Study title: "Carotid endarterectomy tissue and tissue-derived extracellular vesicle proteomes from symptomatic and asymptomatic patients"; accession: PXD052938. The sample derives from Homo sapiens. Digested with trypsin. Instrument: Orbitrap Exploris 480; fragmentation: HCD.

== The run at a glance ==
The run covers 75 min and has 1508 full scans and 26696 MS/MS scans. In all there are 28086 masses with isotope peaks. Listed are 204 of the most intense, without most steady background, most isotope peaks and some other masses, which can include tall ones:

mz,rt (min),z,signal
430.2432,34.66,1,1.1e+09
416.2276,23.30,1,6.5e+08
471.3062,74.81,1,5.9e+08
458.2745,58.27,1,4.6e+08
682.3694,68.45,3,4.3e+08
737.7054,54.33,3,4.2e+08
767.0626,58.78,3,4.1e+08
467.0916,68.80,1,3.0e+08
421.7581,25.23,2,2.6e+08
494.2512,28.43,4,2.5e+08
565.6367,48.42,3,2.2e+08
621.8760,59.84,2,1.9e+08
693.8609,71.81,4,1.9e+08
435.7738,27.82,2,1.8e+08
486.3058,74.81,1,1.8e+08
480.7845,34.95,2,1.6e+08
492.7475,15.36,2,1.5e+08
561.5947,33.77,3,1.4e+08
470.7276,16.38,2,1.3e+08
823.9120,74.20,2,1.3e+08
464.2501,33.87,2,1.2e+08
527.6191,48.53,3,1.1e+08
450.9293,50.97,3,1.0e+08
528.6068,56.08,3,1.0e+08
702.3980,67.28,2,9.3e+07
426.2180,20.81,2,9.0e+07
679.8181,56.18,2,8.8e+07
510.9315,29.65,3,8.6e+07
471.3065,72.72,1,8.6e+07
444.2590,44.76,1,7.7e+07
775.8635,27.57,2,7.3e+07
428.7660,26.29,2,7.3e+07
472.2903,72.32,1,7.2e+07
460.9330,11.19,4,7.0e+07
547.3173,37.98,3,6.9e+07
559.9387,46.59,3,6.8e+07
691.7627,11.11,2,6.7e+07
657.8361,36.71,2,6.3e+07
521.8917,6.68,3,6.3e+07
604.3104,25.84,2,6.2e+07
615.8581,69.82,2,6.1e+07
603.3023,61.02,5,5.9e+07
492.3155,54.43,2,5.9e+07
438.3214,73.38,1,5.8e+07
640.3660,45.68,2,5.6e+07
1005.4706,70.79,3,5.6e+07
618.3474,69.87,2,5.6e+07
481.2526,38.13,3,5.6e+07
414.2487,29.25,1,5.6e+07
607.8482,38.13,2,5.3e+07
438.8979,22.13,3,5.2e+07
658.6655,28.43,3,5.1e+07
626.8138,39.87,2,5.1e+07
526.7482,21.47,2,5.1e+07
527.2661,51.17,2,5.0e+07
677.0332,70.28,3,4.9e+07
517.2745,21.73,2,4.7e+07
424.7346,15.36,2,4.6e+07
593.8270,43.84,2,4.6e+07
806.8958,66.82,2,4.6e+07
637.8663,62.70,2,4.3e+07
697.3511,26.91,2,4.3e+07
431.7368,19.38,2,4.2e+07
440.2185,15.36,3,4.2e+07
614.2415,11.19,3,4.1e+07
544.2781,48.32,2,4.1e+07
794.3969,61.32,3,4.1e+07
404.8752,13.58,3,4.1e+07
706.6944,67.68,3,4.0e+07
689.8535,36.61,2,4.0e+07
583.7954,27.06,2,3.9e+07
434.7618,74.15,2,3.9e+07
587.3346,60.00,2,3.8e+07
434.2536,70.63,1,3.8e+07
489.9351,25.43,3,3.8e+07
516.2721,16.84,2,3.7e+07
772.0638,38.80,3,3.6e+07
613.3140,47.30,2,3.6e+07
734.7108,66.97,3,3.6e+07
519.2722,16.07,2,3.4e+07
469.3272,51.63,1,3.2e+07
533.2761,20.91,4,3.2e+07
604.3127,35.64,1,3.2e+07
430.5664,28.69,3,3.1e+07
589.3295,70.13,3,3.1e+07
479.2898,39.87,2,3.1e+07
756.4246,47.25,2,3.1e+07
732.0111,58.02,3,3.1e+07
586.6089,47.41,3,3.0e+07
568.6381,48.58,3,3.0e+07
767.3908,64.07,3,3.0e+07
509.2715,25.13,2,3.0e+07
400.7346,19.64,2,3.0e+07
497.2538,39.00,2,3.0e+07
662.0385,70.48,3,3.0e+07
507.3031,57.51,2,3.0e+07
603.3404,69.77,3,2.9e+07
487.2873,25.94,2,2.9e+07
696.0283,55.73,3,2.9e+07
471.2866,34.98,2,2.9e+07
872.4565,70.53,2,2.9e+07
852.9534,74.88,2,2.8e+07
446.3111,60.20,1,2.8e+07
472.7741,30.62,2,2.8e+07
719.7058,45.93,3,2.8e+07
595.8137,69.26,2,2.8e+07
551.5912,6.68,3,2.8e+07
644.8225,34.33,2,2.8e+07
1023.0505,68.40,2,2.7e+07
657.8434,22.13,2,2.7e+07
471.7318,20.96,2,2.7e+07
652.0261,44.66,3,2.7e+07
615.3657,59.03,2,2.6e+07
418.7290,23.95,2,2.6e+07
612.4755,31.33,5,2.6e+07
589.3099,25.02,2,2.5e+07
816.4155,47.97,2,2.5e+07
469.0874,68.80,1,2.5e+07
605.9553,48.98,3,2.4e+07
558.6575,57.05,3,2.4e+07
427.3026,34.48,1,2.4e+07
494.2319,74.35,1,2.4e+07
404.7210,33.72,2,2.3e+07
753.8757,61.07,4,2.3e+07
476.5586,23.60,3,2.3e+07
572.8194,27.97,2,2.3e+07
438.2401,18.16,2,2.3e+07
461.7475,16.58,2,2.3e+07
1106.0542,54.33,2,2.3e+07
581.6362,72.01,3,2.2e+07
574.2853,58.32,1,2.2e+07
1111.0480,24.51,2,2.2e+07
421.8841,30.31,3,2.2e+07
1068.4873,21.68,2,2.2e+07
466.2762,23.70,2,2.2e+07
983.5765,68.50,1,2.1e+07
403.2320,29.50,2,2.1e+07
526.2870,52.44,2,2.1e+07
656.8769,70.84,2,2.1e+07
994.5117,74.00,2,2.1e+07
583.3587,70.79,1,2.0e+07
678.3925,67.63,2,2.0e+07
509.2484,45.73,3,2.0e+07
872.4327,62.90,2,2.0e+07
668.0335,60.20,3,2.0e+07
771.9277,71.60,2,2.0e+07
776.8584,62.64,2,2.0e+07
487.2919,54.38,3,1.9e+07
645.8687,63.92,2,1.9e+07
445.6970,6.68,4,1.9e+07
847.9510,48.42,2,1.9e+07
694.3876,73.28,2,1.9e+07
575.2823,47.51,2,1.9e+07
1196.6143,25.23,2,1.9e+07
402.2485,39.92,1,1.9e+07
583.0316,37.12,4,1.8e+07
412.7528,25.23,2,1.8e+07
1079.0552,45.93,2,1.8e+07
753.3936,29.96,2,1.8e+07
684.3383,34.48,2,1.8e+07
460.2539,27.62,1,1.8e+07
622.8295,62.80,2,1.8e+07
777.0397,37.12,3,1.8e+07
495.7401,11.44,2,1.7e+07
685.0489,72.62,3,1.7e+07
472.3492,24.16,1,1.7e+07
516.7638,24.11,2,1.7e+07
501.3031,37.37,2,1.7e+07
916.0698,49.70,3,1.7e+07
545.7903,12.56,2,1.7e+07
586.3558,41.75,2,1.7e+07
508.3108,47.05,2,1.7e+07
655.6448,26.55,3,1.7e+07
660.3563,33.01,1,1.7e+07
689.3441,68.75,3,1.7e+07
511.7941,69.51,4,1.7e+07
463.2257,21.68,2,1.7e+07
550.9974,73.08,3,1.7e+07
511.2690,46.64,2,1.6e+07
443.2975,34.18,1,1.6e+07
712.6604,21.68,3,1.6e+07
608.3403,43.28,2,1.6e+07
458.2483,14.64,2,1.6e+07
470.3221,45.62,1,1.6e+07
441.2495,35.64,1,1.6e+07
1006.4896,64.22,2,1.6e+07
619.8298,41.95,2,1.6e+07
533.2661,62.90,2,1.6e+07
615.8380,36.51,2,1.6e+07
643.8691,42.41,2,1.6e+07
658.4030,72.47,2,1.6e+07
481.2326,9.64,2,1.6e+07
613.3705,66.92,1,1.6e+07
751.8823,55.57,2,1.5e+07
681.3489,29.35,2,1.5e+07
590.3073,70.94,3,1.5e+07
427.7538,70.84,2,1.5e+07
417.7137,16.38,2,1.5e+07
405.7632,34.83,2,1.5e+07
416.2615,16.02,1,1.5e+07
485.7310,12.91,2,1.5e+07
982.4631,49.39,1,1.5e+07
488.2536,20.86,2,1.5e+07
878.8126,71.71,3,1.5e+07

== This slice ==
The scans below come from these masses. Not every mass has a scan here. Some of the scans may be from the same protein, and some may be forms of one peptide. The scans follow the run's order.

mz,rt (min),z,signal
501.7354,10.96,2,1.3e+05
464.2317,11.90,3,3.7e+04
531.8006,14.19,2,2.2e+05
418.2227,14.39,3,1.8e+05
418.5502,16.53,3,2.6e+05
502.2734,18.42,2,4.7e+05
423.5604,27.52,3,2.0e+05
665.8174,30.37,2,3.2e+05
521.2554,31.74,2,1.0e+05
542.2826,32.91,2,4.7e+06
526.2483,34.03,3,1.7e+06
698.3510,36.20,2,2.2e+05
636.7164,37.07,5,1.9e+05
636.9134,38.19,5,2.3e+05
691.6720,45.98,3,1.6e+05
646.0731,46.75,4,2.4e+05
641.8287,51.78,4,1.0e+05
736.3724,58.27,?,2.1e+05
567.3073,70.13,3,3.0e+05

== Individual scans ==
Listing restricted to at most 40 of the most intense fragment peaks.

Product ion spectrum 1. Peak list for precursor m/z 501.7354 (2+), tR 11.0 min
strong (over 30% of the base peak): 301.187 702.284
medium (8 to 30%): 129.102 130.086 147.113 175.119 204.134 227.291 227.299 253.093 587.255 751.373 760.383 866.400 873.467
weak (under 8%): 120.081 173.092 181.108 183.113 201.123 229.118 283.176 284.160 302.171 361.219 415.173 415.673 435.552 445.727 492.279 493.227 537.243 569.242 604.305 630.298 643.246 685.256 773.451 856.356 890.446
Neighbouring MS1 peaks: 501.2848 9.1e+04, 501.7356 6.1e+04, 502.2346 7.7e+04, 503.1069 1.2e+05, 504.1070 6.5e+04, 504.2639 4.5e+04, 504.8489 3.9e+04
Peptide call: N[+0.9840]RWEDPGK, probability 0.95
Source protein: Complement C3 (C3, P01024)
Peak identities:
147.11 y1
204.13 y2
301.19 y3
587.26 b4
702.28 b5
856.36 b7
129.10 y1-H2O
130.09 y1-NH3
283.18 y3-H2O
284.16 y3-NH3
569.24 b4-H2O
685.26 b5-NH3
493.23 p-NH3²⁺

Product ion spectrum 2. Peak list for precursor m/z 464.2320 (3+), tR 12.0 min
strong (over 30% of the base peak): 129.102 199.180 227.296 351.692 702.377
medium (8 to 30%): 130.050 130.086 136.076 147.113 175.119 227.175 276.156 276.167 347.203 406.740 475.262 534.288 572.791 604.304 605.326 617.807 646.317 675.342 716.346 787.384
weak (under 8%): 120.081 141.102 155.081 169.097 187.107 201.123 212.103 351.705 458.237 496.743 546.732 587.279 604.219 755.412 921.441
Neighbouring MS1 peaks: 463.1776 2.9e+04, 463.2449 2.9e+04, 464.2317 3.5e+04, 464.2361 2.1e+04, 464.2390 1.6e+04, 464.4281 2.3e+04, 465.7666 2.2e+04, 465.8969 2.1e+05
Peptide call: KQ[+0.9840]ELSEAEQATR, probability 0.95
Source protein: Complement C3 (C3, P01024)
Peak identities:
175.12 y1
276.17 y2
347.20 y3
475.26 y4
604.30 y5
675.34 y6
716.35 b6
787.38 b7
587.28 y5-NH3

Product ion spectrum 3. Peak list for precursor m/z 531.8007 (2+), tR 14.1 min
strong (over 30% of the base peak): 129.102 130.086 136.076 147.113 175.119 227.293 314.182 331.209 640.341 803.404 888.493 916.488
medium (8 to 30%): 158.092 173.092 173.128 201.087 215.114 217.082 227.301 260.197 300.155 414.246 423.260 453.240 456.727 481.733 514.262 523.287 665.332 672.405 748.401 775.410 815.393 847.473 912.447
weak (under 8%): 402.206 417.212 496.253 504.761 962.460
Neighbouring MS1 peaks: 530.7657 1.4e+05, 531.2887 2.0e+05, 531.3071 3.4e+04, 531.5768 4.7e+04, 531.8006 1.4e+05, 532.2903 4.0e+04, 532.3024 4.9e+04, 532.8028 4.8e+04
Peptide call: RIGSPEYIK, probability 0.95
Source protein: EGF-like repeat and discoidin I-like domain-containing protein 3 (EDIL3, O43854)
Peak identities:
147.11 y1
260.20 y2
423.26 y3
414.25 b4
640.34 b6
803.40 b7
402.21 b7²⁺
916.49 b8
129.10 y1-H2O
130.09 y1-NH3
775.41 a7
888.49 a8
523.29 p-NH3²⁺
136.08 immonium Y

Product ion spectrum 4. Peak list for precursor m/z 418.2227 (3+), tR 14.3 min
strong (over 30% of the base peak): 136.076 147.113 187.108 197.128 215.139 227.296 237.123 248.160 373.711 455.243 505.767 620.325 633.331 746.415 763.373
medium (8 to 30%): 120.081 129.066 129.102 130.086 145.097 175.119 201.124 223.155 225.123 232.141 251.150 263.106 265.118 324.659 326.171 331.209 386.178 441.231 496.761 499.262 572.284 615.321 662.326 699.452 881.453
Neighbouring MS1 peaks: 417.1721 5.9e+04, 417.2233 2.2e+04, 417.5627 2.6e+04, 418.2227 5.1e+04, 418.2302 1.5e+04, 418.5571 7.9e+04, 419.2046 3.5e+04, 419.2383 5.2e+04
Peptide call: EITYINRDTK, probability 0.99
Source protein: Secreted frizzled-related protein 2 (SFRP2, Q96HF1)
Peak identities:
147.11 y1
248.16 y2
633.33 y5
746.42 y6
373.71 y6²⁺
455.24 y7²⁺
505.77 y8²⁺
620.33 b5
129.10 y1-H2O
130.09 y1-NH3
615.32 y5-H2O
496.76 y8-H2O²⁺
225.12 b2-H2O
326.17 b3-H2O
215.14 a2
237.12 internal-TY-CO
265.12 internal-TY
386.18 internal-NRD
499.26 internal-INRD
136.08 immonium Y

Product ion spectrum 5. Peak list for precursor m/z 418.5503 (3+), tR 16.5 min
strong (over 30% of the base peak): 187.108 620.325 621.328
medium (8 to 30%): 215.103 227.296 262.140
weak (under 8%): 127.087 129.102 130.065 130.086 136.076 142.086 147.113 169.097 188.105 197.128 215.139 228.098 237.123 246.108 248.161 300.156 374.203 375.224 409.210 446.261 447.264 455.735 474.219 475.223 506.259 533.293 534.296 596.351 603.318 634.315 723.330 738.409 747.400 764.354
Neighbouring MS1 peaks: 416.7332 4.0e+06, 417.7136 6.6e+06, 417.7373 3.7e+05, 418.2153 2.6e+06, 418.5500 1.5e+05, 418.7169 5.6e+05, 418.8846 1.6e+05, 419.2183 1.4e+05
Compared with scan 4, this peptide measures about 0.98 Da heavier. The peaks in common include scan 4's b5, y1 and y2. Shifted by that mass, divided by the ion's charge: scan 4's y5 to 634.32, y6 to 747.40, y6²⁺ to 374.20, y7²⁺ to 455.74, y8²⁺ to 506.26.
Peptide call: EITYIN[+0.9840]RDTK, probability 0.95
Source protein: Secreted frizzled-related protein 2 (SFRP2, Q96HF1)
Peak identities:
147.11 y1
248.16 y2
634.32 y5
747.40 y6
374.20 y6²⁺
455.74 y7²⁺
506.26 y8²⁺
620.33 b5
129.10 y1-H2O
130.09 y1-NH3
215.14 a2
136.08 immonium Y

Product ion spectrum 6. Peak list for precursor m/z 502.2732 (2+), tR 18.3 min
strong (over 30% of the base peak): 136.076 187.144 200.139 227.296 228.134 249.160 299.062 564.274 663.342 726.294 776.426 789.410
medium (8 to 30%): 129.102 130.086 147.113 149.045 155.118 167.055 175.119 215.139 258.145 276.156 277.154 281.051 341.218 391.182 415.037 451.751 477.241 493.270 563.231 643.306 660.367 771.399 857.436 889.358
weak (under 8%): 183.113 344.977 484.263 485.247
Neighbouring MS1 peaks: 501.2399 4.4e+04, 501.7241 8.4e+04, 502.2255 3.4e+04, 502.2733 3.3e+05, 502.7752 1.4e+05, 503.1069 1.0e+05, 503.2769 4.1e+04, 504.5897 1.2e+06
Peptide call: TIEELRDK, probability 0.50 / TLEERLDK, probability 0.30
Source protein: Keratin, type I cytoskeletal 15 (KRT15, P19012) (or a close relative), if the peptide is right
Peak identities, assuming the first:
147.11 y1
660.37 y5
789.41 y6
451.75 y7²⁺
215.14 b2
857.44 b7
129.10 y1-H2O
130.09 y1-NH3
771.40 y6-H2O
187.14 a2
493.27 p-H2O²⁺

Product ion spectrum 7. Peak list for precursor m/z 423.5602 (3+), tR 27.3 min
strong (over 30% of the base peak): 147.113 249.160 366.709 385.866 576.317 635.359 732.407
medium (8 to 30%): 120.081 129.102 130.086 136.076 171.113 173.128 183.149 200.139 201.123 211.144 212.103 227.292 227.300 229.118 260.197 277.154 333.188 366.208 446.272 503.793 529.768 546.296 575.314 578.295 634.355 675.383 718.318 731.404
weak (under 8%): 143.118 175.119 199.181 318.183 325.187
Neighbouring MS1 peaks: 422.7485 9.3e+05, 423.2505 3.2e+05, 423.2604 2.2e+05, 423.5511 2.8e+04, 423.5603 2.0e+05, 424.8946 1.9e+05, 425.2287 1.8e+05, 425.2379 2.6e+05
Peptide call: LPNLLGHETM[+15.9949]K, probability 0.99
Source protein: Secreted frizzled-related protein 2 (SFRP2, Q96HF1)
Peak identities:
147.11 y1
718.32 y6
529.77 y9²⁺
578.30 y10²⁺
385.87 y10³⁺
211.14 b2
325.19 b3
129.10 y1-H2O
130.09 y1-NH3
546.30 y10-CH4SO²⁺
183.15 a2

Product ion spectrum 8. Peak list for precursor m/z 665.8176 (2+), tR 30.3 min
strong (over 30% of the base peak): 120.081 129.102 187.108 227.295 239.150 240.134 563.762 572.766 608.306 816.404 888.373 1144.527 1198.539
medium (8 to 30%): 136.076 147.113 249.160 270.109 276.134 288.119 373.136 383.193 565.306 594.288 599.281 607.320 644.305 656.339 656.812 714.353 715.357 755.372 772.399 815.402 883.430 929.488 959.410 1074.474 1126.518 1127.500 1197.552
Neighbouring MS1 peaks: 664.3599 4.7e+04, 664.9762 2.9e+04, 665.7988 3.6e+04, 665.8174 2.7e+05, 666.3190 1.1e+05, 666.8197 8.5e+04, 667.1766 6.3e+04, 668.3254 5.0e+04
Peptide call: QKPDGVFQEDAP, probability 0.85
Source protein: Complement C3 (C3, P01024)
Peak identities:
187.11 y2
1074.47 y10
772.40 b7
1144.53 b10
572.77 b10²⁺
959.41 y9-H2O
239.15 b2-H2O
240.13 b2-NH3
607.32 b6-H2O
608.31 b6-NH3
755.37 b7-NH3
883.43 b8-NH3
1126.52 b10-H2O
1127.50 b10-NH3
563.76 b10-H2O²⁺
1197.55 b11-H2O
1198.54 b11-NH3
599.28 b11-H2O²⁺
656.81 p-H2O²⁺
270.11 internal-PDG
276.13 internal-FQ
373.14 internal-QED
644.31 internal-PDGVFQ
120.08 immonium F

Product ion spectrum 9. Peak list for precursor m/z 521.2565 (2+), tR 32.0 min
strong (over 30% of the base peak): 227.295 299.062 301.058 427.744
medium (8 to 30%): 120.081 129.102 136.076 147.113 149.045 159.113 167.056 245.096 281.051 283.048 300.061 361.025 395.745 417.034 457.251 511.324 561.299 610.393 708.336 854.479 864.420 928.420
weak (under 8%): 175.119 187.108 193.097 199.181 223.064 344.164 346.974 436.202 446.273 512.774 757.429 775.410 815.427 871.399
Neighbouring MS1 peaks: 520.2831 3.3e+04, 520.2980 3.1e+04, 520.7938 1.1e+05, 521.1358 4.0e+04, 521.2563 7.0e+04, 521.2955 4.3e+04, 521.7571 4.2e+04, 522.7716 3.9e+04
Peptide call: LGYM[+15.9949]DLASR, probability 0.90
Source protein: Leucyl-cystinyl aminopeptidase (LNPEP, Q9UIQ6)
Peak identities:
175.12 y1
446.27 y4
561.30 y5
708.34 y6
871.40 y7
436.20 y7²⁺
928.42 y8
864.42 y8-CH4SO
136.08 immonium Y

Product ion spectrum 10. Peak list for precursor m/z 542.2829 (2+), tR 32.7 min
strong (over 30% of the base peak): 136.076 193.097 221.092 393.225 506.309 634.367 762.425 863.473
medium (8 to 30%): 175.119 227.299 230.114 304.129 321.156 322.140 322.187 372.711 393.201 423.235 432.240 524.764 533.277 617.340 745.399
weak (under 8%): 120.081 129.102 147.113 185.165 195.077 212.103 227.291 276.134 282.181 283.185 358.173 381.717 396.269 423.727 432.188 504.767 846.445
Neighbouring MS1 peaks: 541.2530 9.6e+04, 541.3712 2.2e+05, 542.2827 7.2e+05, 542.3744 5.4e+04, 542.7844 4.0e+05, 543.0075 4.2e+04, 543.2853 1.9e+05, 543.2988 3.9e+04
Peptide call: GYTQQLAFR, probability 0.99
Source protein: Complement C3 (C3, P01024)
Peak identities:
175.12 y1
322.19 y2
393.23 y3
506.31 y4
634.37 y5
762.43 y6
381.72 y6²⁺
863.47 y7
432.24 y7²⁺
221.09 b2
322.14 b3
617.34 y5-NH3
745.40 y6-NH3
846.45 y7-NH3
423.24 y7-H2O²⁺
423.73 y7-NH3²⁺
504.77 y8-H2O²⁺
304.13 b3-H2O
432.19 b4-H2O
193.10 a2
533.28 p-H2O²⁺
212.10 internal-TQ-H2O
230.11 internal-TQ
358.17 internal-TQQ
120.08 immonium F
136.08 immonium Y

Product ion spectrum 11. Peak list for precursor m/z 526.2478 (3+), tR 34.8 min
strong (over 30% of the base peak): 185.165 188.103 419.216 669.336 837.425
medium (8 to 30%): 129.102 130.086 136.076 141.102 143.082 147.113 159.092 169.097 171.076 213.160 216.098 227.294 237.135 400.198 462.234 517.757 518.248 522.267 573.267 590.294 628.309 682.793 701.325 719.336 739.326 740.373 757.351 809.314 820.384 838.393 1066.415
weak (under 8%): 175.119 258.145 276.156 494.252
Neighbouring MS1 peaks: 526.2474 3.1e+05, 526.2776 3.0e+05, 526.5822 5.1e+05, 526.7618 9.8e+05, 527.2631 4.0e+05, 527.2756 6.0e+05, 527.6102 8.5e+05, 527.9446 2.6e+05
Peptide call: VHYLDETEQWEK, probability 0.99
Source protein: Complement C3 (C3, P01024)
Peak identities:
147.11 y1
276.16 y2
462.23 y3
590.29 y4
719.34 y5
820.38 y6
739.33 y11²⁺
237.14 b2
400.20 b3
628.31 b5
757.35 b6
129.10 y1-H2O
130.09 y1-NH3
258.15 y2-H2O
573.27 y4-NH3
701.33 y5-H2O
136.08 immonium Y
159.09 immonium W

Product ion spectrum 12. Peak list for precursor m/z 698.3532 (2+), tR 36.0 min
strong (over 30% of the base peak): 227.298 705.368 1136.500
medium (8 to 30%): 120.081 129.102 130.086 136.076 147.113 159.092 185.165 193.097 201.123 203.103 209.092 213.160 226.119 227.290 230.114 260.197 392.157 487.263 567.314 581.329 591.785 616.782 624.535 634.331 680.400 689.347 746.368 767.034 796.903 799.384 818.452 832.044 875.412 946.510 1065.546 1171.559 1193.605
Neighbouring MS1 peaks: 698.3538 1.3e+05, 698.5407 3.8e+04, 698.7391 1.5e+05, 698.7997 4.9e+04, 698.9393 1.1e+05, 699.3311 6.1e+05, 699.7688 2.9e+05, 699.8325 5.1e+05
Relative to scan 10, this peptide measures about 312.14 Da heavier. Shifted by that mass: that scan's y1 to 487.26 (y4 here), y2 to 634.33 (y5 here), y3 to 705.37 (y6 here), y4 to 818.45 (y7 here), y5 to 946.51 (y8 here).
Peptide call: GYTQQLAFRQPS, probability 0.99
Source protein: Complement C3 (C3, P01024)
Peak identities:
203.10 y2
487.26 y4
634.33 y5
705.37 y6
818.45 y7
946.51 y8
1065.55 b9
1193.61 b10
193.10 a2
689.35 p-H2O²⁺
120.08 immonium F
136.08 immonium Y

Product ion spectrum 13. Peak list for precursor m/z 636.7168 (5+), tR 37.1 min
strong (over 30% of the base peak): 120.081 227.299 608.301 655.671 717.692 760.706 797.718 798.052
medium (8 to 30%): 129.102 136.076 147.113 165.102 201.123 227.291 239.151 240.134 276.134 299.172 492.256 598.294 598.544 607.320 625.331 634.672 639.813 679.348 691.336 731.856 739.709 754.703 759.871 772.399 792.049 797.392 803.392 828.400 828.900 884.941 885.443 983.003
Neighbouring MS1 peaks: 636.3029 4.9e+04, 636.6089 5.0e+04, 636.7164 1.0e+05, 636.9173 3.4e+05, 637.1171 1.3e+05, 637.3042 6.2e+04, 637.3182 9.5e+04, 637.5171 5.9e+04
Peptide call: QKPDGVFQEDAPVIHQEM[+15.9949]IGGLRNNNEK, probability 0.90
Source protein: Complement C3 (C3, P01024)
Peak identities:
147.11 y1
759.87 y13²⁺
828.40 y14²⁺
884.94 y15²⁺
983.00 y17²⁺
655.67 y17³⁺
679.35 y18³⁺
717.69 y19³⁺
760.71 y20³⁺
803.39 y21³⁺
885.44 y23³⁺
625.33 b6
772.40 b7
129.10 y1-H2O
492.26 y9-H2O²⁺
239.15 b2-H2O
240.13 b2-NH3
120.08 b2-H2O²⁺
607.32 b6-H2O
608.30 b6-NH3
276.13 internal-FQ
828.90 y14²⁺+i

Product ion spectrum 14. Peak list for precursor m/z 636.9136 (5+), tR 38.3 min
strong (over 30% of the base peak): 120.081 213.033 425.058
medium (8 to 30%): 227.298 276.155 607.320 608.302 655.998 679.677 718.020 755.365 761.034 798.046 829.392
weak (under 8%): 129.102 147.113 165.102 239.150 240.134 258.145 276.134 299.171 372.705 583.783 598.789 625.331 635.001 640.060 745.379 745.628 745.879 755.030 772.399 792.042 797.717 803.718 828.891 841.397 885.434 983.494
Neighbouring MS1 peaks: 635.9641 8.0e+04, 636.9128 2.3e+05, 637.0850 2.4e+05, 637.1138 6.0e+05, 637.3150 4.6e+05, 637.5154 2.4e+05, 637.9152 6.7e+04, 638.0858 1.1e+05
Peptide call: QKPDGVFQEDAPVIHQEM[+15.9949]IGGLRNNN[+0.9840]EK, probability 0.50 / QKPDGVFQEDAPVIHQEM[+15.9949]IGGLRN[+0.9840]NNEK, probability 0.15 / QKPDGVFQEDAPVIHQEM[+15.9949]IGGLRNN[+0.9840]NEK, probability 0.15 / QKPDGVFQEDAPVIHQ[+0.9840]EM[+15.9949]IGGLRNNNEK, probability 0.05
Source protein: Complement C3 (C3, P01024)
Peak identities, assuming the first:
147.11 y1
276.16 y2
828.89 y14²⁺
885.43 y15²⁺
983.49 y17²⁺
656.00 y17³⁺
679.68 y18³⁺
718.02 y19³⁺
761.03 y20³⁺
803.72 y21³⁺
625.33 b6
772.40 b7
129.10 y1-H2O
258.15 y2-H2O
239.15 b2-H2O
240.13 b2-NH3
120.08 b2-H2O²⁺
607.32 b6-H2O
608.30 b6-NH3
755.37 b7-NH3
276.13 internal-FQ
829.39 y14²⁺+i

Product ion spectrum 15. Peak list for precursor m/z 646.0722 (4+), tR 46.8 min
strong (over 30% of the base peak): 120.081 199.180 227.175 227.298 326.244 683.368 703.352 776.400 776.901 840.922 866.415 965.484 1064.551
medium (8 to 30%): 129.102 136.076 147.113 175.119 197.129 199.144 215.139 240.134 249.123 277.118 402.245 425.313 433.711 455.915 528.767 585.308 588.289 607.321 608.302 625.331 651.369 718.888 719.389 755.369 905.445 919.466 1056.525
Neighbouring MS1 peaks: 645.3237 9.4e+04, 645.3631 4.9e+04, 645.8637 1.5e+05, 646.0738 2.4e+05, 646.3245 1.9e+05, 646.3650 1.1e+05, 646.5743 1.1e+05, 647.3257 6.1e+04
Peptide call: QKPDGVFQ[+0.9840]EDAPVIHQEM[+15.9949]IGGLR, probability 0.98
Source protein: Complement C3 (C3, P01024)
Peak identities:
175.12 y1
402.25 y4
919.47 y8
1056.53 y9
528.77 y9²⁺
585.31 y10²⁺
683.37 y12²⁺
455.92 y12³⁺
718.89 y13²⁺
776.40 y14²⁺
840.92 y15²⁺
905.45 y16²⁺
625.33 b6
651.37 y12-CH4SO²⁺
240.13 b2-NH3
120.08 b2-H2O²⁺
607.32 b6-H2O
608.30 b6-NH3
755.37 b7-NH3
197.13 internal-PV
249.12 internal-FQ[+0.9840]-CO
277.12 internal-FQ[+0.9840]
719.39 y13²⁺+i
776.90 y14²⁺+i

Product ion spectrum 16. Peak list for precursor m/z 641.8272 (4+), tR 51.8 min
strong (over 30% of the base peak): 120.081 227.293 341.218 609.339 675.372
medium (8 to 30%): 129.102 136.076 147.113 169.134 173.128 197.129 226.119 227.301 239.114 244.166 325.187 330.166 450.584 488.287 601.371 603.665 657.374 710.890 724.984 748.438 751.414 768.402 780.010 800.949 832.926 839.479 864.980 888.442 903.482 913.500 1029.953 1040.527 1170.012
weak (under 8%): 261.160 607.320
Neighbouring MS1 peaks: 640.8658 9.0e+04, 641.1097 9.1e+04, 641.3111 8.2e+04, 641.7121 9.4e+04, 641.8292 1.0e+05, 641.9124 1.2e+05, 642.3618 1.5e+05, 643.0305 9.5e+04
Peptide call: QKPDGVFQEDAPVIHQEMIGGLR, probability 0.90
Source protein: Complement C3 (C3, P01024)
Peak identities:
1040.53 y9
675.37 y12²⁺
450.58 y12³⁺
710.89 y13²⁺
768.40 y14²⁺
832.93 y15²⁺
888.44 y16-NH3²⁺
120.08 b2-H2O²⁺
226.12 b4-H2O²⁺
607.32 b6-H2O
341.22 internal-IGGL

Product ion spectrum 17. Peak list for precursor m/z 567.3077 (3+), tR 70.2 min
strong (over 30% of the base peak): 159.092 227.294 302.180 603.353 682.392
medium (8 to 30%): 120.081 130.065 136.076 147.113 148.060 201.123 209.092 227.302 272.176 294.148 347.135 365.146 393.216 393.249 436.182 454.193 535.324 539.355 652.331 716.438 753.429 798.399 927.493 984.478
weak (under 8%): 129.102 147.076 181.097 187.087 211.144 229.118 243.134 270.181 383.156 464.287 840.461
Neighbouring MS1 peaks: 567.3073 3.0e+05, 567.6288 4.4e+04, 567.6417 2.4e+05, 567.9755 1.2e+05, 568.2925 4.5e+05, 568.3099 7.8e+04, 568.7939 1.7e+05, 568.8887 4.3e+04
Peptide call: EVLEQAGAWIPLVM[+15.9949]K, probability 0.99
Source protein: Secreted frizzled-related protein 2 (SFRP2, Q96HF1)
Peak identities:
147.11 y1
294.15 y2
393.22 y3
603.35 y5
302.18 y5²⁺
716.44 y6
229.12 b2
798.40 b8
984.48 b9
129.10 y1-H2O
539.36 y5-CH4SO
270.18 y5-CH4SO²⁺
652.33 b6-H2O
201.12 a2
159.09 immonium W

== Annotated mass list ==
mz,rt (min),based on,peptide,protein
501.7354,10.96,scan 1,N[+0.9840]RWEDPGK,C3
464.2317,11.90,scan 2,KQ[+0.9840]ELSEAEQATR,C3
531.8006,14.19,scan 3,RIGSPEYIK,EDIL3
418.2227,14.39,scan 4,EITYINRDTK,SFRP2
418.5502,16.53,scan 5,EITYIN[+0.9840]RDTK,SFRP2
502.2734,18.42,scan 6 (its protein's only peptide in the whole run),TIEELRDK (uncertain),"KRT15 (or a close relative), if the peptide is right (rests on one peptide)"
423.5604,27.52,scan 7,LPNLLGHETM[+15.9949]K,SFRP2
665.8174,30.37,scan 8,QKPDGVFQEDAP,C3
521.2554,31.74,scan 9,LGYM[+15.9949]DLASR,LNPEP
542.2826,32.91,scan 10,GYTQQLAFR,C3
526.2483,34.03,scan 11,VHYLDETEQWEK,C3
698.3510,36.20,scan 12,GYTQQLAFRQPS,C3
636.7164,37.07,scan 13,QKPDGVFQEDAPVIHQEM[+15.9949]IGGLRNNNEK,C3
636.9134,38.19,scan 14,QKPDGVFQEDAPVIHQEM[+15.9949]IGGLRNNN[+0.9840]EK (site uncertain),C3
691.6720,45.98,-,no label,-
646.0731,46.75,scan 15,QKPDGVFQ[+0.9840]EDAPVIHQEM[+15.9949]IGGLR,C3
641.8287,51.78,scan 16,QKPDGVFQEDAPVIHQEMIGGLR,C3
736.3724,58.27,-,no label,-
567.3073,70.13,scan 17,EVLEQAGAWIPLVM[+15.9949]K,SFRP2

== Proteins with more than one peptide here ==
- Scans 1, 2, 8, 10, 11, 12, 13, 14, 15 and 16: 8 peptides of Complement C3 (C3, P01024). These scans cover residues 428-439, 1025-1036, 1052-1063, 1112-1139 and 1218-1225 of its 1663 residues.
- Scans 4, 5, 7 and 17: 3 peptides of Secreted frizzled-related protein 2 (SFRP2, Q96HF1). These scans cover residues 60-85 and 202-211 of its 295 residues.